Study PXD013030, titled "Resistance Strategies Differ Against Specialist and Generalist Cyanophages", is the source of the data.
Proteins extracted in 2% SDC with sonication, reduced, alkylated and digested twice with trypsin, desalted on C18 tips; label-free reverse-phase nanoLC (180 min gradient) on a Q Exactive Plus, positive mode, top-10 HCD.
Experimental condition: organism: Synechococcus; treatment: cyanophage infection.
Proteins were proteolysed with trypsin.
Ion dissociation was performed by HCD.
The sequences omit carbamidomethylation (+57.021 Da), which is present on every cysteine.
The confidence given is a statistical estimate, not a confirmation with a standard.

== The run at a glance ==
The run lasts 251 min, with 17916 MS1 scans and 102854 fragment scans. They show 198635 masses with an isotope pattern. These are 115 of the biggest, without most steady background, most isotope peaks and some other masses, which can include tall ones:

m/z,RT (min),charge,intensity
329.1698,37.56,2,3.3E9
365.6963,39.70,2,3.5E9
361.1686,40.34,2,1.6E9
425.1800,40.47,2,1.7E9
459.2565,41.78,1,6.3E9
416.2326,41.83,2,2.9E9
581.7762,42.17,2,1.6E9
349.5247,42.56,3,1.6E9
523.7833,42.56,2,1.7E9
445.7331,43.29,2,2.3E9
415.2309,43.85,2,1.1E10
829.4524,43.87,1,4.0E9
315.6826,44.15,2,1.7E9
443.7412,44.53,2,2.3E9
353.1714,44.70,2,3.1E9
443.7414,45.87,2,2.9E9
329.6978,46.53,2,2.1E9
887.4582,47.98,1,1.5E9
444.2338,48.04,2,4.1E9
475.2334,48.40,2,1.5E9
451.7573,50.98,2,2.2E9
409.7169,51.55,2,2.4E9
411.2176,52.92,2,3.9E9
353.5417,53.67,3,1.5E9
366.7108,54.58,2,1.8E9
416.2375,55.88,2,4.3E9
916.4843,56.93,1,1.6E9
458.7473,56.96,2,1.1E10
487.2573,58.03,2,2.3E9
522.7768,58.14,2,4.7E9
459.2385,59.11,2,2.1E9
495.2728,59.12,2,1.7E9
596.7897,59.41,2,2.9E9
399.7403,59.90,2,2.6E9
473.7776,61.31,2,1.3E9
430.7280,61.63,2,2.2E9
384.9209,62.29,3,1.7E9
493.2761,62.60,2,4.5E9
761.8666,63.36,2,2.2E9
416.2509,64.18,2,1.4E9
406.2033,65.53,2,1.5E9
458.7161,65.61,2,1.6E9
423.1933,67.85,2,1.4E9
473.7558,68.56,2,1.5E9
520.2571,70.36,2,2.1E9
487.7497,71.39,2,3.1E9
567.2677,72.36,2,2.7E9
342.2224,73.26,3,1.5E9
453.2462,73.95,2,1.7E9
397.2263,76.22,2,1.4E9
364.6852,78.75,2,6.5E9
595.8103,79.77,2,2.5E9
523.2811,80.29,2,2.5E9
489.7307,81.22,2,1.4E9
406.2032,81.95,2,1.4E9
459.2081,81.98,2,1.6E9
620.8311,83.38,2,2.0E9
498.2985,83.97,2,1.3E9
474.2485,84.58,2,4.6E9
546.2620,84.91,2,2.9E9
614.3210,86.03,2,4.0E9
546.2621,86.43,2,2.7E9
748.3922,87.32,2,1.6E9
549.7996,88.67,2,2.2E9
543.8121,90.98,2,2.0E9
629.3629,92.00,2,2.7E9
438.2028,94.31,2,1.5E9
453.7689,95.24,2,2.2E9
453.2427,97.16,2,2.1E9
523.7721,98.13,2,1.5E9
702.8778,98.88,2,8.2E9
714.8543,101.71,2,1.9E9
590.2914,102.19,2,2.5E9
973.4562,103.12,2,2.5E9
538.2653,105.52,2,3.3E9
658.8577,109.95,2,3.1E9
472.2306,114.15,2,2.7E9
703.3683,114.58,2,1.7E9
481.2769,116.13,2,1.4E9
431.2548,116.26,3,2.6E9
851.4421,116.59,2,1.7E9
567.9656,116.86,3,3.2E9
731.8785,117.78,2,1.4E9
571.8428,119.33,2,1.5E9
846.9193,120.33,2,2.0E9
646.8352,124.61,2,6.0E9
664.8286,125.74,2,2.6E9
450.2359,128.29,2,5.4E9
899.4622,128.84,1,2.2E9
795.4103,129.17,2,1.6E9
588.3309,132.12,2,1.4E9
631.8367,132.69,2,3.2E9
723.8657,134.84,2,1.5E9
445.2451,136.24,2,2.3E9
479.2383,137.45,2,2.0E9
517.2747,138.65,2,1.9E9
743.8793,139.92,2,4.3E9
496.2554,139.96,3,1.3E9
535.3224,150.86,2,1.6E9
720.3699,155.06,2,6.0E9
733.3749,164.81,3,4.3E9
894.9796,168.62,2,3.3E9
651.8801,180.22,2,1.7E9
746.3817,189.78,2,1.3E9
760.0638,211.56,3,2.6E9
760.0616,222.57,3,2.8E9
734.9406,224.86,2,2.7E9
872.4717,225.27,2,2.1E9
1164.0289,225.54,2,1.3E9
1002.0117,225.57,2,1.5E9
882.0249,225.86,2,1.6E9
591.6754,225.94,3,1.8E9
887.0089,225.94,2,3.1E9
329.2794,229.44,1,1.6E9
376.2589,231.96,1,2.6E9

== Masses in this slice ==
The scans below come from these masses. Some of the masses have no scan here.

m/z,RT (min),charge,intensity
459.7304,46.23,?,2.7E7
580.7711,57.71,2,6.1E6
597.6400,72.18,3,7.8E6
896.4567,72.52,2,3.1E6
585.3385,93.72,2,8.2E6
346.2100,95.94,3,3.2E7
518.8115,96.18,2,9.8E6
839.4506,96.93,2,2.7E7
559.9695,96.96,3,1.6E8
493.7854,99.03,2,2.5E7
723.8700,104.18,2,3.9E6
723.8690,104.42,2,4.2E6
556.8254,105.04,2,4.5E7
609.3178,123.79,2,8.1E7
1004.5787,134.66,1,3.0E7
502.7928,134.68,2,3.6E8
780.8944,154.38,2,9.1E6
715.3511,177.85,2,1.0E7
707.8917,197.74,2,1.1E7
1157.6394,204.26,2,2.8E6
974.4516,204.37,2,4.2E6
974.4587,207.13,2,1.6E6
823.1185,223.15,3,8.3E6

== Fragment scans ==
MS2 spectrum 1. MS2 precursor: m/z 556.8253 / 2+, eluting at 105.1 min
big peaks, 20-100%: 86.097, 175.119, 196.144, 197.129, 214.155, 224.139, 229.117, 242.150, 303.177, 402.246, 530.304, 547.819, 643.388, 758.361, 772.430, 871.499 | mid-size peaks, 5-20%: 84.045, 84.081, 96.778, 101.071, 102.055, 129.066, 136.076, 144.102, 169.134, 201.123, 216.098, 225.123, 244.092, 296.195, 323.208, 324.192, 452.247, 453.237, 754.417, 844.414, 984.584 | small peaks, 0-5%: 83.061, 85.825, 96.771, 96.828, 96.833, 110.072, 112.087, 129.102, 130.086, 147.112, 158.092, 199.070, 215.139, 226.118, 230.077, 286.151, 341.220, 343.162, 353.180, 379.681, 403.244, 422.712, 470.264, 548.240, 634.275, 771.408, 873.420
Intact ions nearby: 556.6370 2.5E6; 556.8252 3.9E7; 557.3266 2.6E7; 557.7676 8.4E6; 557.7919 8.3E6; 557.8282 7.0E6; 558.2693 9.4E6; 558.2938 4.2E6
Peak identities:
84.045  imm E-H2O
86.097  imm L/I
101.071  a1+
102.055  imm E
112.087  imm R-NH3
158.092  y1-NH3+
175.119  y1+
201.123  internal VE-CO
214.155  a2+
224.139  b2-H2O+
225.123  b2-NH3+
229.117  internal VE
242.150  b2+
286.151  y2-NH3+
303.177  y2+
323.208  b3-H2O+
324.192  b3-NH3+
341.220  b3+
402.246  y3+
452.247  b4-H2O+
453.237  b4-NH3+
470.264  b4+
530.304  y4+
547.819  parent-H2O++
643.388  y5+
754.417  y6-H2O+
772.430  y6+
871.499  y7+
984.584  y8+
Peptide call: QIVELQVQR
Conf.: 99%
Lower-ranked matches: n/a

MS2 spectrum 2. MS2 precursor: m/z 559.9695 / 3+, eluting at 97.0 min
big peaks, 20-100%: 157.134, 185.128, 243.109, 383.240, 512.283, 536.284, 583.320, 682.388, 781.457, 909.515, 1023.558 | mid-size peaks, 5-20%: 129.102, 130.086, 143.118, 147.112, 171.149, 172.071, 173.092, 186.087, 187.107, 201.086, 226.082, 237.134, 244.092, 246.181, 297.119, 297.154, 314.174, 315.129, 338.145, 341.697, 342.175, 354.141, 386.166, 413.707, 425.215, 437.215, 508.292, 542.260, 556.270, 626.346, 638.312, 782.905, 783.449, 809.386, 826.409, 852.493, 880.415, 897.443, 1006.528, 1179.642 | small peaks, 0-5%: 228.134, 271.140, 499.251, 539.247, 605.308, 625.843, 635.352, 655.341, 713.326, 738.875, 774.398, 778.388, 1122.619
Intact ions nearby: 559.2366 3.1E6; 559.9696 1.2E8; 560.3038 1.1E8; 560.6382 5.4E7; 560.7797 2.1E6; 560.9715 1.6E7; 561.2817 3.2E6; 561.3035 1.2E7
Peak identities: nothing assigned
Peptide call: no reliable match

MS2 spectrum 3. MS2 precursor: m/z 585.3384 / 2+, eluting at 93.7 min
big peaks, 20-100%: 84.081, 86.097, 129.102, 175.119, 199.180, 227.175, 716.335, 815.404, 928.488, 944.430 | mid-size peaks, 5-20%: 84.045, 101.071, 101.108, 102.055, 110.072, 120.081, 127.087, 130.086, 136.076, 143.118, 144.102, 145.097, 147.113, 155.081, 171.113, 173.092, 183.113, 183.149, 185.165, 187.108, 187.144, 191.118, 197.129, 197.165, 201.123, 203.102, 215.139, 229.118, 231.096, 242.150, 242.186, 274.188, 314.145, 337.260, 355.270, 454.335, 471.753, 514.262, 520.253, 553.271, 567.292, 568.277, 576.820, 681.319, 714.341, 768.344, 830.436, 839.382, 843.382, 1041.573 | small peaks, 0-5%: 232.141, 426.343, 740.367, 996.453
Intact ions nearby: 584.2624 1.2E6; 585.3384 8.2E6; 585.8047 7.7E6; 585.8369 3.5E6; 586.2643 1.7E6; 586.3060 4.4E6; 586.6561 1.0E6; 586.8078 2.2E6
Peak identities:
84.081  imm K-NH3
86.097  imm L/I
101.108  a1+
136.076  imm Y
175.119  y1+
242.186  b2+
337.260  b3-H2O+
355.270  b3+
426.343  a4+
454.335  b4+
553.271  y5+
576.820  parent-NH3++
716.335  y6+
815.404  y7+
928.488  y8+
1041.573  y9+
Peptide call: KLLVYGSAYR
Conf.: 99%
Lower-ranked matches: n/a

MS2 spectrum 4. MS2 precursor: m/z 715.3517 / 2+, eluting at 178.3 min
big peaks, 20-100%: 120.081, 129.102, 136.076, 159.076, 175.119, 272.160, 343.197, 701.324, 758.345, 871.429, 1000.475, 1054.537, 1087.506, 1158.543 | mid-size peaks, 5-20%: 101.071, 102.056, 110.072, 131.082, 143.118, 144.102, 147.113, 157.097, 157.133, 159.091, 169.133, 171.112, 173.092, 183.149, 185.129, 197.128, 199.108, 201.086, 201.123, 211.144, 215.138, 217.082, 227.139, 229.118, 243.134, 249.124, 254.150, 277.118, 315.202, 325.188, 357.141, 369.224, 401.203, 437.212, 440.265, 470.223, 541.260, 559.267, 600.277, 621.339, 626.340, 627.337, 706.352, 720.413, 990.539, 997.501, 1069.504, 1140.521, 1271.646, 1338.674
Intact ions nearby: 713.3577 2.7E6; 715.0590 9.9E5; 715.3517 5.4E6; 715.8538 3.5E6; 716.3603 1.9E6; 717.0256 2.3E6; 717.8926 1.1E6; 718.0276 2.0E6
Peak identities:
102.056  imm E
120.081  imm F
131.082  a2+
136.076  imm Y
143.118  internal IG-CO
157.133  internal AL-CO
159.076  b2+
171.112  internal IG
175.119  y1+
185.129  internal AL
215.138  internal EI-CO
217.082  internal SE
243.134  internal EI
254.150  b3-H2O+
272.160  b3+
315.202  a4+
325.188  b4-H2O+
343.197  b4+
401.203  internal LASE
437.212  y3+
541.260  b6-H2O+
559.267  b6+
600.277  y4+
701.324  y5+
706.352  parent-H2O++
758.345  y6+
871.429  y7+
1000.475  y8+
1069.504  y9-H2O+
1087.506  y9+
1140.521  y10-H2O+
1158.543  y10+
Peptide call: SALASEIGTYFDR
Conf.: 99%
Lower-ranked matches: n/a

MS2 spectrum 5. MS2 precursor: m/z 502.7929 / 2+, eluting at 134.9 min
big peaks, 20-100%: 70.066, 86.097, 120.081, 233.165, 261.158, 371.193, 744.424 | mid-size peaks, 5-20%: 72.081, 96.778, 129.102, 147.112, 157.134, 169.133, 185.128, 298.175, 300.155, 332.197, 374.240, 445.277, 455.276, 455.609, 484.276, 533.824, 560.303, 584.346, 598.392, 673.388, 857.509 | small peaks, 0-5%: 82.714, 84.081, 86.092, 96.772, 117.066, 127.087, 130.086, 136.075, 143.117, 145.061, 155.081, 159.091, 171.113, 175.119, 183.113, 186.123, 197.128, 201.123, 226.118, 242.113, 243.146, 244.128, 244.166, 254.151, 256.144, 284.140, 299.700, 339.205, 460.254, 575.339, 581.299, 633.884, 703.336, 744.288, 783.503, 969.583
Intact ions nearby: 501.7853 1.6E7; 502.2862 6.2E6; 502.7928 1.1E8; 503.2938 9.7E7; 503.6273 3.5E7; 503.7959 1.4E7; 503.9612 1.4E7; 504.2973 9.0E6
Peak identities:
72.081  imm V
84.081  imm K-NH3
86.097  imm L/I
120.081  imm F
129.102  y1-H2O+
130.086  y1-NH3+
143.117  internal AV-CO
147.112  y1+
157.134  internal LA-CO
171.113  internal AV
185.128  internal LA
233.165  a2+
243.146  b2-H2O+
261.158  b2+
300.155  internal AID
332.197  b3+
371.193  internal AIDA
374.240  y3+
445.277  b4+
560.303  b5+
673.388  y6+
744.424  y7+
857.509  y8+
Peptide call: FLAIDAVQK
Conf.: 99%
Lower-ranked matches: n/a
Apparently also in the isolation window: SGPVTPWGKPALGLK (3+), giving b2+ 145.061, b3+ 242.113, y6+ 598.392, y8+ 783.503, y9+ 969.583

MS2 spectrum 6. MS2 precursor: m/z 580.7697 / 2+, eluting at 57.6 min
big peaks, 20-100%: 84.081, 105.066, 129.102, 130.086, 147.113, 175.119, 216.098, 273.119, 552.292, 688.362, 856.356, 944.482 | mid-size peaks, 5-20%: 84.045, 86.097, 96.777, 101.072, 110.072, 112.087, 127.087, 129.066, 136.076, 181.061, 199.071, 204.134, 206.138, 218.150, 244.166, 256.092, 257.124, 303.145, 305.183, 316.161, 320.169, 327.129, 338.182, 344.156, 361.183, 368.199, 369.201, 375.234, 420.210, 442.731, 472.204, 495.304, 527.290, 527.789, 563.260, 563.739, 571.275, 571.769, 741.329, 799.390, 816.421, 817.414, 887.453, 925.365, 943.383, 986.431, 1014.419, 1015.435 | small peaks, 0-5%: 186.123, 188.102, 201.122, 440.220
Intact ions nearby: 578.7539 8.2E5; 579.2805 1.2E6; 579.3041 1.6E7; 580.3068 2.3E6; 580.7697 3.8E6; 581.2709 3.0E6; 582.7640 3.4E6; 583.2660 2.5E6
Peak identities:
84.045  imm E-H2O
84.081  imm K-NH3
112.087  imm R-NH3
129.102  y1-H2O+
130.086  y1-NH3+
147.113  y1+
201.122  y2-NH3+
218.150  y2+
305.183  y3+
420.210  y4+
440.220  b4+
472.204  b8++
571.769  parent-H2O++
741.329  b6+
856.356  b7+
925.365  b8-H2O+
943.383  b8+
986.431  a9+
1014.419  b9+
Peptide call: GRPEWDDSAK
Conf.: 98%
Lower-ranked matches: n/a

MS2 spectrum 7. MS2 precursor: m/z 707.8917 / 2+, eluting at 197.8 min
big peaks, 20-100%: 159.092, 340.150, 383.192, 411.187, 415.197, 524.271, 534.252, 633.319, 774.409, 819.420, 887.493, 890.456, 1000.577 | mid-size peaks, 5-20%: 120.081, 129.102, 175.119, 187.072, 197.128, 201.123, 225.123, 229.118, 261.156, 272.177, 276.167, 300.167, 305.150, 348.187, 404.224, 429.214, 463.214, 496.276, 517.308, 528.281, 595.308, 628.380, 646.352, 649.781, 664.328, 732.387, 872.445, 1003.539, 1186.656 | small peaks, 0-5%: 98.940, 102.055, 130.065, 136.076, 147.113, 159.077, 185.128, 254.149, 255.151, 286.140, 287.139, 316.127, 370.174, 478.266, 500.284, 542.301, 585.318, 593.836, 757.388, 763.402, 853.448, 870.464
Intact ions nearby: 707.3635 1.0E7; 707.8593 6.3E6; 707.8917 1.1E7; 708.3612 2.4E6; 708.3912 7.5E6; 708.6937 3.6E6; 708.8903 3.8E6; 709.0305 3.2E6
Peak identities:
102.055  imm E
159.092  imm W
175.119  y1+
201.123  a2+
229.118  b2+
276.167  y2+
404.224  y3+
415.197  b3+
429.214  internal Q[+0.9840]WL
500.284  y4-NH3+
517.308  y4+
528.281  b4+
585.318  y9-NH3++
593.836  y9++
646.352  y5+
757.388  y6-NH3+
774.409  y6+
870.464  y7-NH3+
887.493  y7+
1000.577  y8+
1186.656  y9+
Peptide call: VQ[+0.9840]WLLQELQTR
Conf.: 99%
Lower-ranked matches: n/a

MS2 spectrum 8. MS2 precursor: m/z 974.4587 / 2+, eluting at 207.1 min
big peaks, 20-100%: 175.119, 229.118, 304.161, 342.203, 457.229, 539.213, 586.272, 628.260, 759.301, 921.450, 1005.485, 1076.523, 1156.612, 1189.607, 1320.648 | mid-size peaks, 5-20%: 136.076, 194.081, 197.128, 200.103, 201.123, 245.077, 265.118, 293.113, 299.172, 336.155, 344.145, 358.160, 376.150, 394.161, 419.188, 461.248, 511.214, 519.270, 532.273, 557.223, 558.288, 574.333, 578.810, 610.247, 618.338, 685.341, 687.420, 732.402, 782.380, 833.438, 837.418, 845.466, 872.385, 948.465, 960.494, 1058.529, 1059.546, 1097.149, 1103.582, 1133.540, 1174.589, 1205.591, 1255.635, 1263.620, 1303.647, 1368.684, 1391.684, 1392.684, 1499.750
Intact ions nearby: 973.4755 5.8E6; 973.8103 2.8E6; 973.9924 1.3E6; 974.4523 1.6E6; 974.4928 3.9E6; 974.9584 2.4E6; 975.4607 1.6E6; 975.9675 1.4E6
Peak identities:
136.076  imm Y
175.119  y1+
201.123  internal SI
229.118  internal LD
245.077  internal DE
265.118  a2+
293.113  b2+
304.161  y2+
336.155  internal TYA
342.203  internal ILD
358.160  internal LDE
376.150  b3-H2O+
394.161  b3+
419.188  y3+
532.273  y4+
539.213  b4-H2O+
557.223  b4+
610.247  b5-H2O+
628.260  b5+
759.301  b6+
833.438  y7+
872.385  b7+
948.465  y8+
1005.485  y9+
1076.523  y10+
1189.607  y11+
1320.648  y12+
1391.684  y13+
1392.684  y13+ isotope
Peptide call: [+42.0106]-YSTYAMLAGDTSILDER
Conf.: 90%
Lower-ranked matches: n/a

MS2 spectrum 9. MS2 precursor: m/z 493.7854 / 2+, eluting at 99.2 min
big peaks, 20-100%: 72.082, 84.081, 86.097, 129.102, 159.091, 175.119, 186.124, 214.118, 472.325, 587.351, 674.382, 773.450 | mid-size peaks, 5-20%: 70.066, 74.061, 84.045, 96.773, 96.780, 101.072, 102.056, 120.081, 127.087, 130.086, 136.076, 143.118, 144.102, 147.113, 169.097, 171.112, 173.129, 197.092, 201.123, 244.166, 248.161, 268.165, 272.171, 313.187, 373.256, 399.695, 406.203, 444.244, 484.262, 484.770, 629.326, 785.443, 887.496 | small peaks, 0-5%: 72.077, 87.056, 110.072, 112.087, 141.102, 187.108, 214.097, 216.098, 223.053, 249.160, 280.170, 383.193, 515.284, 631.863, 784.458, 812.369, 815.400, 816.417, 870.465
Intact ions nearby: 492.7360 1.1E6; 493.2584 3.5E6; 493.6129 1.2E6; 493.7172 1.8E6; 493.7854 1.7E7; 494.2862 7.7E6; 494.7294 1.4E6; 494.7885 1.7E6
Peak identities:
72.082  imm V
87.056  imm N
112.087  imm R-NH3
169.097  internal VS-H2O
175.119  y1+
186.124  a2+
187.108  internal VS
197.092  b2-NH3+
214.118  b2+
313.187  b3+
373.256  y3+
383.193  b4-NH3+
472.325  y4+
587.351  y5+
674.382  y6+
773.450  y7+
870.465  y8-NH3+
887.496  y8+
Peptide call: VNVSDVVVR
Conf.: 99%
Lower-ranked matches: n/a

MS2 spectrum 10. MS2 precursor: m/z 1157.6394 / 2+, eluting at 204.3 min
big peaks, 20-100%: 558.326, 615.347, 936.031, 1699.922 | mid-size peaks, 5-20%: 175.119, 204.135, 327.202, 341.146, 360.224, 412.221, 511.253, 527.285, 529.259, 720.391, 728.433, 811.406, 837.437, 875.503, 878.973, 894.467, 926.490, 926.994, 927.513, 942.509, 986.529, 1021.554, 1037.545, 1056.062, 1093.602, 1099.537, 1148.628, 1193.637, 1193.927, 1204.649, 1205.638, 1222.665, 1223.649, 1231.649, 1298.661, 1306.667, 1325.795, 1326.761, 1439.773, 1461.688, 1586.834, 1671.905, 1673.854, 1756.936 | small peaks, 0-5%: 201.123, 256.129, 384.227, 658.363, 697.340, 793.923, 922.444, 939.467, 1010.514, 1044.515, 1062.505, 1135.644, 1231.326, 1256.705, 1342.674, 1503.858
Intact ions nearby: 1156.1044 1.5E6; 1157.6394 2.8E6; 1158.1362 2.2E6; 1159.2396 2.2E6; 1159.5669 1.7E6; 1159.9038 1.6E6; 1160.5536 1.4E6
Peak identities:
201.123  internal LS
204.135  y2+
256.129  internal GPT
360.224  y4+
412.221  internal PTGVG
558.326  y6+
615.347  y7+
720.391  b14++
728.433  y8+
793.923  b15++
811.406  b8+
875.503  y9+
878.973  b17++
927.513  b18++
936.031  y18++
1021.554  b10+
1056.062  b21++
1093.602  y21++
1135.644  y11+
1148.628  parent-H2O++
1439.773  b14+
1503.858  y15+
1586.834  b15+
1699.922  b16+
1756.936  b17+
Peptide call: AGLSDPNRPIASFLFLGPTGVGK
Conf.: 65%
Lower-ranked matches: AGLSDPNRPIASFIFLGPTGVGK (confidence 20%)
Leucine and isoleucine cannot be told apart here.

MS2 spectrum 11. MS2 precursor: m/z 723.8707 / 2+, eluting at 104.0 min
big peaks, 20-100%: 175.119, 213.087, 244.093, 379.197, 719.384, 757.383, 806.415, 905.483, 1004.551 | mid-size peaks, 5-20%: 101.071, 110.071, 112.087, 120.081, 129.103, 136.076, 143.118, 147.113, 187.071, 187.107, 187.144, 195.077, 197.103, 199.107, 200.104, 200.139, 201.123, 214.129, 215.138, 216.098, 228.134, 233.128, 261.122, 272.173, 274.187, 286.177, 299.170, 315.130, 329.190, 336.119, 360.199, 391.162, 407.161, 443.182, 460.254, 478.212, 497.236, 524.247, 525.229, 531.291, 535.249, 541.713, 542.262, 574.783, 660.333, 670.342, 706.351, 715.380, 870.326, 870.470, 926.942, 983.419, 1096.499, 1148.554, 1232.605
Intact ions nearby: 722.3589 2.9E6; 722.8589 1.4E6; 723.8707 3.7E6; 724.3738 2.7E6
Peak identities:
101.071  a2+
112.087  imm R-NH3
136.076  imm Y
175.119  y1+
200.104  b3+
214.129  y2-H2O+
228.134  internal VAG
244.093  internal GAD
286.177  internal VVS
315.130  b4+
360.199  y4+
524.247  b6-H2O+
525.229  b6-NH3+
542.262  b6+
719.384  y7+
806.415  y8+
905.483  y9+
1004.551  y10+
Peptide call: AGADQVVSPYVAGGR
Conf.: 99%
Lower-ranked matches: n/a

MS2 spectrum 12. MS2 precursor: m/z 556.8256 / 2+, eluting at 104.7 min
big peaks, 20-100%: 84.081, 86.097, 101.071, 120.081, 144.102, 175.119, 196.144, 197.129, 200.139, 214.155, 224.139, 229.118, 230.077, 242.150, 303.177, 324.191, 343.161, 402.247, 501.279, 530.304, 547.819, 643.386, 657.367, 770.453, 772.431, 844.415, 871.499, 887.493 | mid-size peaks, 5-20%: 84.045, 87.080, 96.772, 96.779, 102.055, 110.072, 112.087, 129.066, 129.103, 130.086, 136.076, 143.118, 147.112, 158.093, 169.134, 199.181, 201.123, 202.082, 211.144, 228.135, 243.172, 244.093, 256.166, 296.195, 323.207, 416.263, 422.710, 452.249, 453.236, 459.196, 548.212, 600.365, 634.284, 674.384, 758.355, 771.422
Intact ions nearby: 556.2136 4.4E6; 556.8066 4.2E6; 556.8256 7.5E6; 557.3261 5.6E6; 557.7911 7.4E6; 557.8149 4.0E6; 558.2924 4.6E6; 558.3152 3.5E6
The same precursor as scan 1 and at about the same time. The peaks in common include that scan's b2+, y1+, y2+, y3+, y4+, y5+, y6+ and y7+.
Peak identities:
84.045  imm E-H2O
86.097  imm L/I
101.071  a1+
102.055  imm E
112.087  imm R-NH3
158.093  y1-NH3+
175.119  y1+
200.139  internal QV-CO
201.123  internal VE-CO
214.155  a2+
224.139  b2-H2O+
228.135  internal QV
229.118  internal VE
242.150  b2+
303.177  y2+
323.207  b3-H2O+
324.191  b3-NH3+
402.247  y3+
452.249  b4-H2O+
453.236  b4-NH3+
530.304  y4+
547.819  parent-H2O++
643.386  y5+
772.431  y6+
871.499  y7+
Peptide call: QIVELQVQR
Conf.: 99%
Lower-ranked matches: n/a

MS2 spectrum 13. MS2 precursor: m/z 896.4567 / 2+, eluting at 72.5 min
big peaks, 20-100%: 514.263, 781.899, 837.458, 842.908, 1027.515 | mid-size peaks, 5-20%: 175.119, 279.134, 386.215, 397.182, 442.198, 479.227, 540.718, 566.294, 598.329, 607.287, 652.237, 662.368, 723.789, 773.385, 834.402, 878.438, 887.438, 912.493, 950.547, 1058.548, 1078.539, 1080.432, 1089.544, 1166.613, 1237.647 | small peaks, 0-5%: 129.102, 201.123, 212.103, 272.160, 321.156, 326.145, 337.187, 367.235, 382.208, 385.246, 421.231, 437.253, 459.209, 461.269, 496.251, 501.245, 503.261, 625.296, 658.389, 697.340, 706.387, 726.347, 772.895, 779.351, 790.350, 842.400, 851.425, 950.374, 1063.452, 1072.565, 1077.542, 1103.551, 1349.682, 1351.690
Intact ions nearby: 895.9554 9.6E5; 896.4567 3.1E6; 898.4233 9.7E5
Peak identities:
129.102  y1-H2O+
201.123  a2+
326.145  internal PNN
397.182  internal PNNA
461.269  y4+
598.329  y5+
607.287  b6-H2O+
625.296  b6+
772.895  y15-H2O++
773.385  y15-NH3++
781.899  y15++
837.458  y8+
887.438  parent-NH3++
950.547  y9+
1166.613  y11+
1237.647  y12+
1351.690  y13+
Peptide call: DLPNNASEIPAAHKGEK selected as M+1
Conf.: 99%
Lower-ranked matches: n/a

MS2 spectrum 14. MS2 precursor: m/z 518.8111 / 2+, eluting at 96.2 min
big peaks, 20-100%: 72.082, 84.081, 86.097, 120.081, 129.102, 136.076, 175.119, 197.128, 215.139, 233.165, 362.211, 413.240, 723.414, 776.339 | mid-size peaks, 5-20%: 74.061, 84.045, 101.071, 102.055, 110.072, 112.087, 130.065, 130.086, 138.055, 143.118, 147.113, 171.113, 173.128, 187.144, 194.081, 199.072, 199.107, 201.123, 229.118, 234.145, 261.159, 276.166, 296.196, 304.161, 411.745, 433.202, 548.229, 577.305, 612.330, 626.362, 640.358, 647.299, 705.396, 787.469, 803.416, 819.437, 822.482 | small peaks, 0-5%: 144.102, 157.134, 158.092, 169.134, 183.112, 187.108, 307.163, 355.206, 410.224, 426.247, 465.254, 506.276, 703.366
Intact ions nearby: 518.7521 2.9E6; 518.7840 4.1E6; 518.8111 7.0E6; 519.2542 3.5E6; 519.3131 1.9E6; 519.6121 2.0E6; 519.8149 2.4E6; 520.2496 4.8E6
Peak identities:
72.082  imm V
74.061  imm T
84.081  imm K-NH3
86.097  imm L/I
110.072  imm H
129.102  y1-H2O+
130.086  y1-NH3+
147.113  y1+
187.144  a2+
197.128  b2-H2O+
201.123  y2-NH3+
215.139  b2+
296.196  b3-H2O+
355.206  y3+
362.211  y7++
411.745  y8++
426.247  y4+
506.276  internal PSLAH
577.305  internal PSLAHA
626.362  y6+
723.414  y7+
822.482  y8+
Peptide call: LTVPSLAHAK
Conf.: 99%
Lower-ranked matches: n/a
Apparently also in the isolation window: FLEVDEER (2+), giving y1+ 175.119, b2+ 261.159, y2+ 304.161, y3+ 433.202, y4+ 548.229, y5+ 647.299, y6+ 776.339

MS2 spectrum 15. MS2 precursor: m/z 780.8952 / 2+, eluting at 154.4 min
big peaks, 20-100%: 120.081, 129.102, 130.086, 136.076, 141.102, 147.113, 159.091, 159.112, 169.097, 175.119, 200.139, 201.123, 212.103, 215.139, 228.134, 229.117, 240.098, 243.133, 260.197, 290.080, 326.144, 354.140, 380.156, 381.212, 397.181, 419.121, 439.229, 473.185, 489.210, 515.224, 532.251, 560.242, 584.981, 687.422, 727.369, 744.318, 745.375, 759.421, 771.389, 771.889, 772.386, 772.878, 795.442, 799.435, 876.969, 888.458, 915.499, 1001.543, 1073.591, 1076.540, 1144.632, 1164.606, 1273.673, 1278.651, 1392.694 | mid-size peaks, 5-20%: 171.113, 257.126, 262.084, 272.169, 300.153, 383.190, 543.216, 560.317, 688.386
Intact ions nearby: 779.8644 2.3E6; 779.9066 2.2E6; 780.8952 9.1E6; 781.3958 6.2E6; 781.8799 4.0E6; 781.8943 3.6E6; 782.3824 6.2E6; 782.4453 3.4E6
Peak identities:
129.102  y1-H2O+
130.086  y1-NH3+
136.076  imm Y
141.102  a2+
147.113  y1+
159.091  imm W
169.097  b2+
212.103  internal PN
215.139  internal IE-CO
243.133  internal IE
260.197  y2+
326.144  internal PNN
380.156  b4-NH3+
397.181  b4+
489.210  internal PNNY
532.251  a5+
543.216  b5-NH3+
560.242  b5+
560.317  y4+
688.386  y5+
745.375  y12++
759.421  y6+
771.889  parent-H2O++
772.386  parent-NH3++
888.458  y7+
1001.543  y8+
1164.606  y9+
1278.651  y10+
1392.694  y11+
Peptide call: APNNYIEAQNWLK
Conf.: 99%
Lower-ranked matches: n/a

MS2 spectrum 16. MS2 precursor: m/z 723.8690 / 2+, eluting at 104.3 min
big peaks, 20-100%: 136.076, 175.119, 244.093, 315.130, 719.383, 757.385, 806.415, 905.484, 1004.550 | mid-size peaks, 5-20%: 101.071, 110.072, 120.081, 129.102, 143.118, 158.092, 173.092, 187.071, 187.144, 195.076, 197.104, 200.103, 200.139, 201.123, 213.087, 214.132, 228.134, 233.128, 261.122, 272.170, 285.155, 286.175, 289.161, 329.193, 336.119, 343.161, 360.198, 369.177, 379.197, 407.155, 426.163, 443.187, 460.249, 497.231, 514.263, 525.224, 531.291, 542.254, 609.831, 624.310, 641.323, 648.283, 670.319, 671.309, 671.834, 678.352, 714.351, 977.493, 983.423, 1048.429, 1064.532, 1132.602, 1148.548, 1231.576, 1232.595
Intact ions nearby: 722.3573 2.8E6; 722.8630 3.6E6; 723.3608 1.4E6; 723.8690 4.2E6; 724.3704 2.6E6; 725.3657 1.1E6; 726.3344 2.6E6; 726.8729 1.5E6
Same precursor as scan 11 and at about the same time. The peaks in common include scan 11's b4+, b6+, y1+, y4+, y7+, y8+, y9+ and y10+.
Peak identities:
101.071  a2+
136.076  imm Y
158.092  y1-NH3+
175.119  y1+
187.071  internal AD
200.103  b3+
200.139  internal QV-CO
228.134  internal QV
233.128  internal PY-CO
244.093  internal DQ
261.122  internal PY
285.155  internal VAGG
286.175  internal VVS
289.161  y3+
315.130  b4+
343.161  internal DQV
360.198  y4+
426.163  b5-NH3+
443.187  b5+
514.263  a6+
525.224  b6-NH3+
542.254  b6+
641.323  b7+
719.383  y7+
806.415  y8+
905.484  y9+
1004.550  y10+
1132.602  y11+
Peptide call: AGADQVVSPYVAGGR
Conf.: 99%
Lower-ranked matches: n/a

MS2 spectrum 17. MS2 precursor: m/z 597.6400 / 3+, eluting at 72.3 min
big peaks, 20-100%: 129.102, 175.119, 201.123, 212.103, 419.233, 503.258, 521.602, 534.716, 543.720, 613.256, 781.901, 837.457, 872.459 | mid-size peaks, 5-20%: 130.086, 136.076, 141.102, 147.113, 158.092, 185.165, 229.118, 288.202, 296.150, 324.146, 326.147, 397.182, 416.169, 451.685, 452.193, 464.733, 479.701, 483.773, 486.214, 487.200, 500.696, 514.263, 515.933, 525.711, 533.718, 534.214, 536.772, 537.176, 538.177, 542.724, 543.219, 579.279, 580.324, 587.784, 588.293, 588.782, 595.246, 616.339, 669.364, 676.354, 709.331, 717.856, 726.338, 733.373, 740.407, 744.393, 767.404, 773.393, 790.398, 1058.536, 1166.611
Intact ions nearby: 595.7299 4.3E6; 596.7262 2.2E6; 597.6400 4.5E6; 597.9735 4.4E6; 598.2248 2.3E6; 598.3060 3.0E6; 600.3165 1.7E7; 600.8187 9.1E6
Peak identities:
129.102  y1-H2O+
130.086  y1-NH3+
147.113  y1+
201.123  a2+
229.118  b2+
326.147  internal PNN
397.182  internal PNNA
419.233  y8++
521.602  y15+++
580.324  y5-H2O+
613.256  internal PNNASE
669.364  y6+
676.354  y13++
733.373  y14++
740.407  y7+
773.393  y15-NH3++
781.901  y15++
837.457  y8+
1166.611  y11+
Peptide call: DLPNNASEIPAAHKGEK
Conf.: 99%
Lower-ranked matches: n/a

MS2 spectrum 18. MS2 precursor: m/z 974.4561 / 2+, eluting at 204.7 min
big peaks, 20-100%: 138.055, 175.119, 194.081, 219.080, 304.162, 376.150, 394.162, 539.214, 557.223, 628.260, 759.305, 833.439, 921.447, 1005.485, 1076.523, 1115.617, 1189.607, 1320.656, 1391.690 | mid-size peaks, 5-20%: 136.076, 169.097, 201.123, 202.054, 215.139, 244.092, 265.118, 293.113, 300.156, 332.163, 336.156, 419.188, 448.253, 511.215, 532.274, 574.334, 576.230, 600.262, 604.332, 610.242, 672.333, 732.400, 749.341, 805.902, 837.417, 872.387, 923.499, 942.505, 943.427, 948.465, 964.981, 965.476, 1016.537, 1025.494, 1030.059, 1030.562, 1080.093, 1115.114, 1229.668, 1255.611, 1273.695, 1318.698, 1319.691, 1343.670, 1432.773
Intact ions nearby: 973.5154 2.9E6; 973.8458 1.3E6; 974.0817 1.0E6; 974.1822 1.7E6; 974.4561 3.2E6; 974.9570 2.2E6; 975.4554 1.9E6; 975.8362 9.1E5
Same precursor as scan 8, but 2 min earlier. Recurring here: scan 8's y4+, y7+, y8+, y9+, y10+, y11+, y12+ and y13+.
Peak identities:
136.076  imm Y
175.119  y1+
201.123  internal SI
244.092  internal AGD
265.118  a2+
293.113  b2+
304.162  y2+
336.156  internal TYA
376.150  b3-H2O+
394.162  b3+
419.188  y3+
532.274  y4+
539.214  b4-H2O+
557.223  b4+
628.260  b5+
759.305  b6+
833.439  y7+
872.387  b7+
943.427  b8+
948.465  y8+
1005.485  y9+
1076.523  y10+
1189.607  y11+
1320.656  y12+
1391.690  y13+
Peptide call: [+42.0106]-YSTYAMLAGDTSILDER
Conf.: 85%
Lower-ranked matches: n/a

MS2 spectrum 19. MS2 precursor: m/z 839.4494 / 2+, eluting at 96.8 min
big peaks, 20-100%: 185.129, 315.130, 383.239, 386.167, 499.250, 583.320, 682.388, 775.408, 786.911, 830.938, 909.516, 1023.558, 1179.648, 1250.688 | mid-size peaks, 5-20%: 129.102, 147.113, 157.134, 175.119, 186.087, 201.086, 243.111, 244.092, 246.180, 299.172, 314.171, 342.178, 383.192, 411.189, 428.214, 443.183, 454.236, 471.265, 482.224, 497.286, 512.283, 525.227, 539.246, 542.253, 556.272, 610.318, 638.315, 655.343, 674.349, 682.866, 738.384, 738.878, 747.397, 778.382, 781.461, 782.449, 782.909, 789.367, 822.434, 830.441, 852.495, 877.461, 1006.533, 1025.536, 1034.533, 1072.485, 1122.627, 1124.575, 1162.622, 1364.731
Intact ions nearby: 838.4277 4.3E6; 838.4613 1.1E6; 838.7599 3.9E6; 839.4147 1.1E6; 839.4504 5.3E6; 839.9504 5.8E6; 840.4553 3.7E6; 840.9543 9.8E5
Peak identities: nothing assigned
Peptide call: none found

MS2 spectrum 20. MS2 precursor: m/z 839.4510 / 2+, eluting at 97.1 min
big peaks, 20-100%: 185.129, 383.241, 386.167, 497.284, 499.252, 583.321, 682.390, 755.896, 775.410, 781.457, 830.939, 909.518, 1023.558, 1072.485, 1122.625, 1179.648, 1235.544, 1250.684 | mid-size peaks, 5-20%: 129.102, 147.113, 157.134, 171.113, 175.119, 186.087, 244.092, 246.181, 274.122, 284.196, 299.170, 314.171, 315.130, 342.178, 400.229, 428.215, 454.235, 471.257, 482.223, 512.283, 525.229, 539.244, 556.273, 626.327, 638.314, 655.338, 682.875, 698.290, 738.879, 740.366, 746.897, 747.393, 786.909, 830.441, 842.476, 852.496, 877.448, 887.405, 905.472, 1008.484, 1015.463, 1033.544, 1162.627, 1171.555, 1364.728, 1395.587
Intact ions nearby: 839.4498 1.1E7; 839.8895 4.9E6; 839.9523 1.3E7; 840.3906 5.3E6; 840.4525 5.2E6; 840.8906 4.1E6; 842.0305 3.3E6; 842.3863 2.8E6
Peak identities: nothing assigned
Peptide call: no reliable match

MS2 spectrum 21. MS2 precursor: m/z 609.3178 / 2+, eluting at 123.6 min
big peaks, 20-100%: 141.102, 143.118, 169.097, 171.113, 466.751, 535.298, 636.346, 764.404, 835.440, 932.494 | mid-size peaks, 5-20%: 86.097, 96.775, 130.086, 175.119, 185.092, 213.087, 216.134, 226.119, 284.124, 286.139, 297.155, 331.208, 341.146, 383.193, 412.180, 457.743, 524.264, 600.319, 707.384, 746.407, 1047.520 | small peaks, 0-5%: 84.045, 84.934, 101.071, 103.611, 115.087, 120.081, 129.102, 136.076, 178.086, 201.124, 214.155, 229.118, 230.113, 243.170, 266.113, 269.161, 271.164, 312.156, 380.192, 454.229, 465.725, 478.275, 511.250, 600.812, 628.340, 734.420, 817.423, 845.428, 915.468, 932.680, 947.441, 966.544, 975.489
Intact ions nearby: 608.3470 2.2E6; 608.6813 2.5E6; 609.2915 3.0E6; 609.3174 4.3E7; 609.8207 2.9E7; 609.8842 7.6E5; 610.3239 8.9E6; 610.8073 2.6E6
Peak identities:
86.097  imm L/I
120.081  imm F
141.102  internal PA-CO
143.118  a2+
169.097  internal PA
171.113  b2+
175.119  y1+
185.092  internal DP-CO
201.124  internal ID-CO
213.087  internal DP
226.119  internal PAG
229.118  internal ID
230.113  internal GAT
284.124  internal DPA
286.139  b3+
297.155  internal PAGA
331.208  y3+
341.146  internal DPAG
383.193  b4+
454.229  b5+
457.743  y10-H2O++
466.751  y10++
478.275  y4+
511.250  b6+
524.264  y11++
535.298  y5+
636.346  y6+
707.384  y7+
764.404  y8+
817.423  y9-H2O+
835.440  y9+
915.468  y10-NH3+
932.494  y10+
1047.520  y11+
Peptide call: GIDPAGATGFGVR
Conf.: 50%
Lower-ranked matches: GLDPAGATGFGVR (confidence 50%)
Leucine and isoleucine cannot be told apart here.

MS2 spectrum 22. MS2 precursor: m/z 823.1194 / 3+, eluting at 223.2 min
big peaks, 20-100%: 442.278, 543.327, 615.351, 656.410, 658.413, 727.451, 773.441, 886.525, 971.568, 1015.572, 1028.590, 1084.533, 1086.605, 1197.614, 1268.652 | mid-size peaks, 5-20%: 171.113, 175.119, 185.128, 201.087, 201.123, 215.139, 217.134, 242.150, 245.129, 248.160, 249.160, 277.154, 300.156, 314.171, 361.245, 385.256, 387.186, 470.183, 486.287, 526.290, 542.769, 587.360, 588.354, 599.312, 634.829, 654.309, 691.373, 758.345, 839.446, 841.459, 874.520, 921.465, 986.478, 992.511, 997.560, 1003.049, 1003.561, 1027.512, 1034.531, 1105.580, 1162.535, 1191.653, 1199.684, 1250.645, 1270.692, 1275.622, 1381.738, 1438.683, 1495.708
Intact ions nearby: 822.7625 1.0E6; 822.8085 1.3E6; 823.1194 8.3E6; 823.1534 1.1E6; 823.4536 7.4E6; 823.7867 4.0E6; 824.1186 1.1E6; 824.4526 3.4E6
Peak identities: nothing assigned
Peptide call: unknown

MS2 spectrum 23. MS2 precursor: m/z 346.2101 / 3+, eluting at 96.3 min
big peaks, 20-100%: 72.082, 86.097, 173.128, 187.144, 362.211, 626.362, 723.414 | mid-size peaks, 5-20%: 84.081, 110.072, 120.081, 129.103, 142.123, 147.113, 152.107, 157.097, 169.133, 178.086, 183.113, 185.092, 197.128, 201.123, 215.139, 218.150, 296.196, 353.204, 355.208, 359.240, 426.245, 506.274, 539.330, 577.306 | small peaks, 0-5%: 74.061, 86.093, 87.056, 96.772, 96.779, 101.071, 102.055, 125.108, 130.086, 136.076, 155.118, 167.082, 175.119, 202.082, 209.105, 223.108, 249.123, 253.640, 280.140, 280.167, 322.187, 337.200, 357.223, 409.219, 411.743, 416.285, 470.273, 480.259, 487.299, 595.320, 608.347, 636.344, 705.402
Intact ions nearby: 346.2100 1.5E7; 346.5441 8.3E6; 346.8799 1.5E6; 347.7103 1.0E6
The same neutral mass as scan 14, in a different charge state and at about the same time. Recurring here: scan 14's b2+, y1+, y3+, y4+, y6+, y7+, y7++ and y8++.
Peak identities:
72.082  imm V
74.061  y1++
84.081  imm K-NH3
86.097  imm L/I
110.072  imm H
129.103  y1-H2O+
130.086  y1-NH3+
147.113  y1+
157.097  internal PS-CO
167.082  internal PS-H2O
185.092  internal PS
187.144  a2+
197.128  b2-H2O+
201.123  y2-NH3+
209.105  internal AH
215.139  b2+
218.150  y2+
280.140  internal AHA
296.196  b3-H2O+
322.187  internal LAH
337.200  y3-H2O+
353.204  y7-H2O++
355.208  y3+
362.211  y7++
409.219  y4-NH3+
411.743  y8++
426.245  y4+
506.274  internal PSLAH
539.330  y5+
577.306  internal PSLAHA
608.347  y6-H2O+
626.362  y6+
705.402  y7-H2O+
723.414  y7+
Peptide call: LTVPSLAHAK
Conf.: 99%
Lower-ranked matches: n/a

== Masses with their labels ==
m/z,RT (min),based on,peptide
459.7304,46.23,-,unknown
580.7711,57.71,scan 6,GRPEWDDSAK
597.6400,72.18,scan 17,DLPNNASEIPAAHKGEK
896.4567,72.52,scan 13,DLPNNASEIPAAHKGEK selected as M+1
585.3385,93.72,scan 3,KLLVYGSAYR
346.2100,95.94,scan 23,LTVPSLAHAK
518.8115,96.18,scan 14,LTVPSLAHAK
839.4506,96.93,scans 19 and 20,unknown
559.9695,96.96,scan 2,unknown
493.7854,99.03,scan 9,VNVSDVVVR
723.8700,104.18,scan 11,AGADQVVSPYVAGGR
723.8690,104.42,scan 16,AGADQVVSPYVAGGR
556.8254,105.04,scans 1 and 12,QIVELQVQR
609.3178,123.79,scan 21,GIDPAGATGFGVR (I or L uncertain)
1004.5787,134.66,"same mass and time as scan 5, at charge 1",FLAIDAVQK
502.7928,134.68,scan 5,FLAIDAVQK
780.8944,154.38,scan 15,APNNYIEAQNWLK
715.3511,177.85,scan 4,SALASEIGTYFDR
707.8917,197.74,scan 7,VQ[+0.9840]WLLQELQTR
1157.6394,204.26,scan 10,AGLSDPNRPIASFLFLGPTGVGK (I or L uncertain)
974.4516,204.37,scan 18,[+42.0106]-YSTYAMLAGDTSILDER
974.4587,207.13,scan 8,[+42.0106]-YSTYAMLAGDTSILDER
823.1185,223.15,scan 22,unknown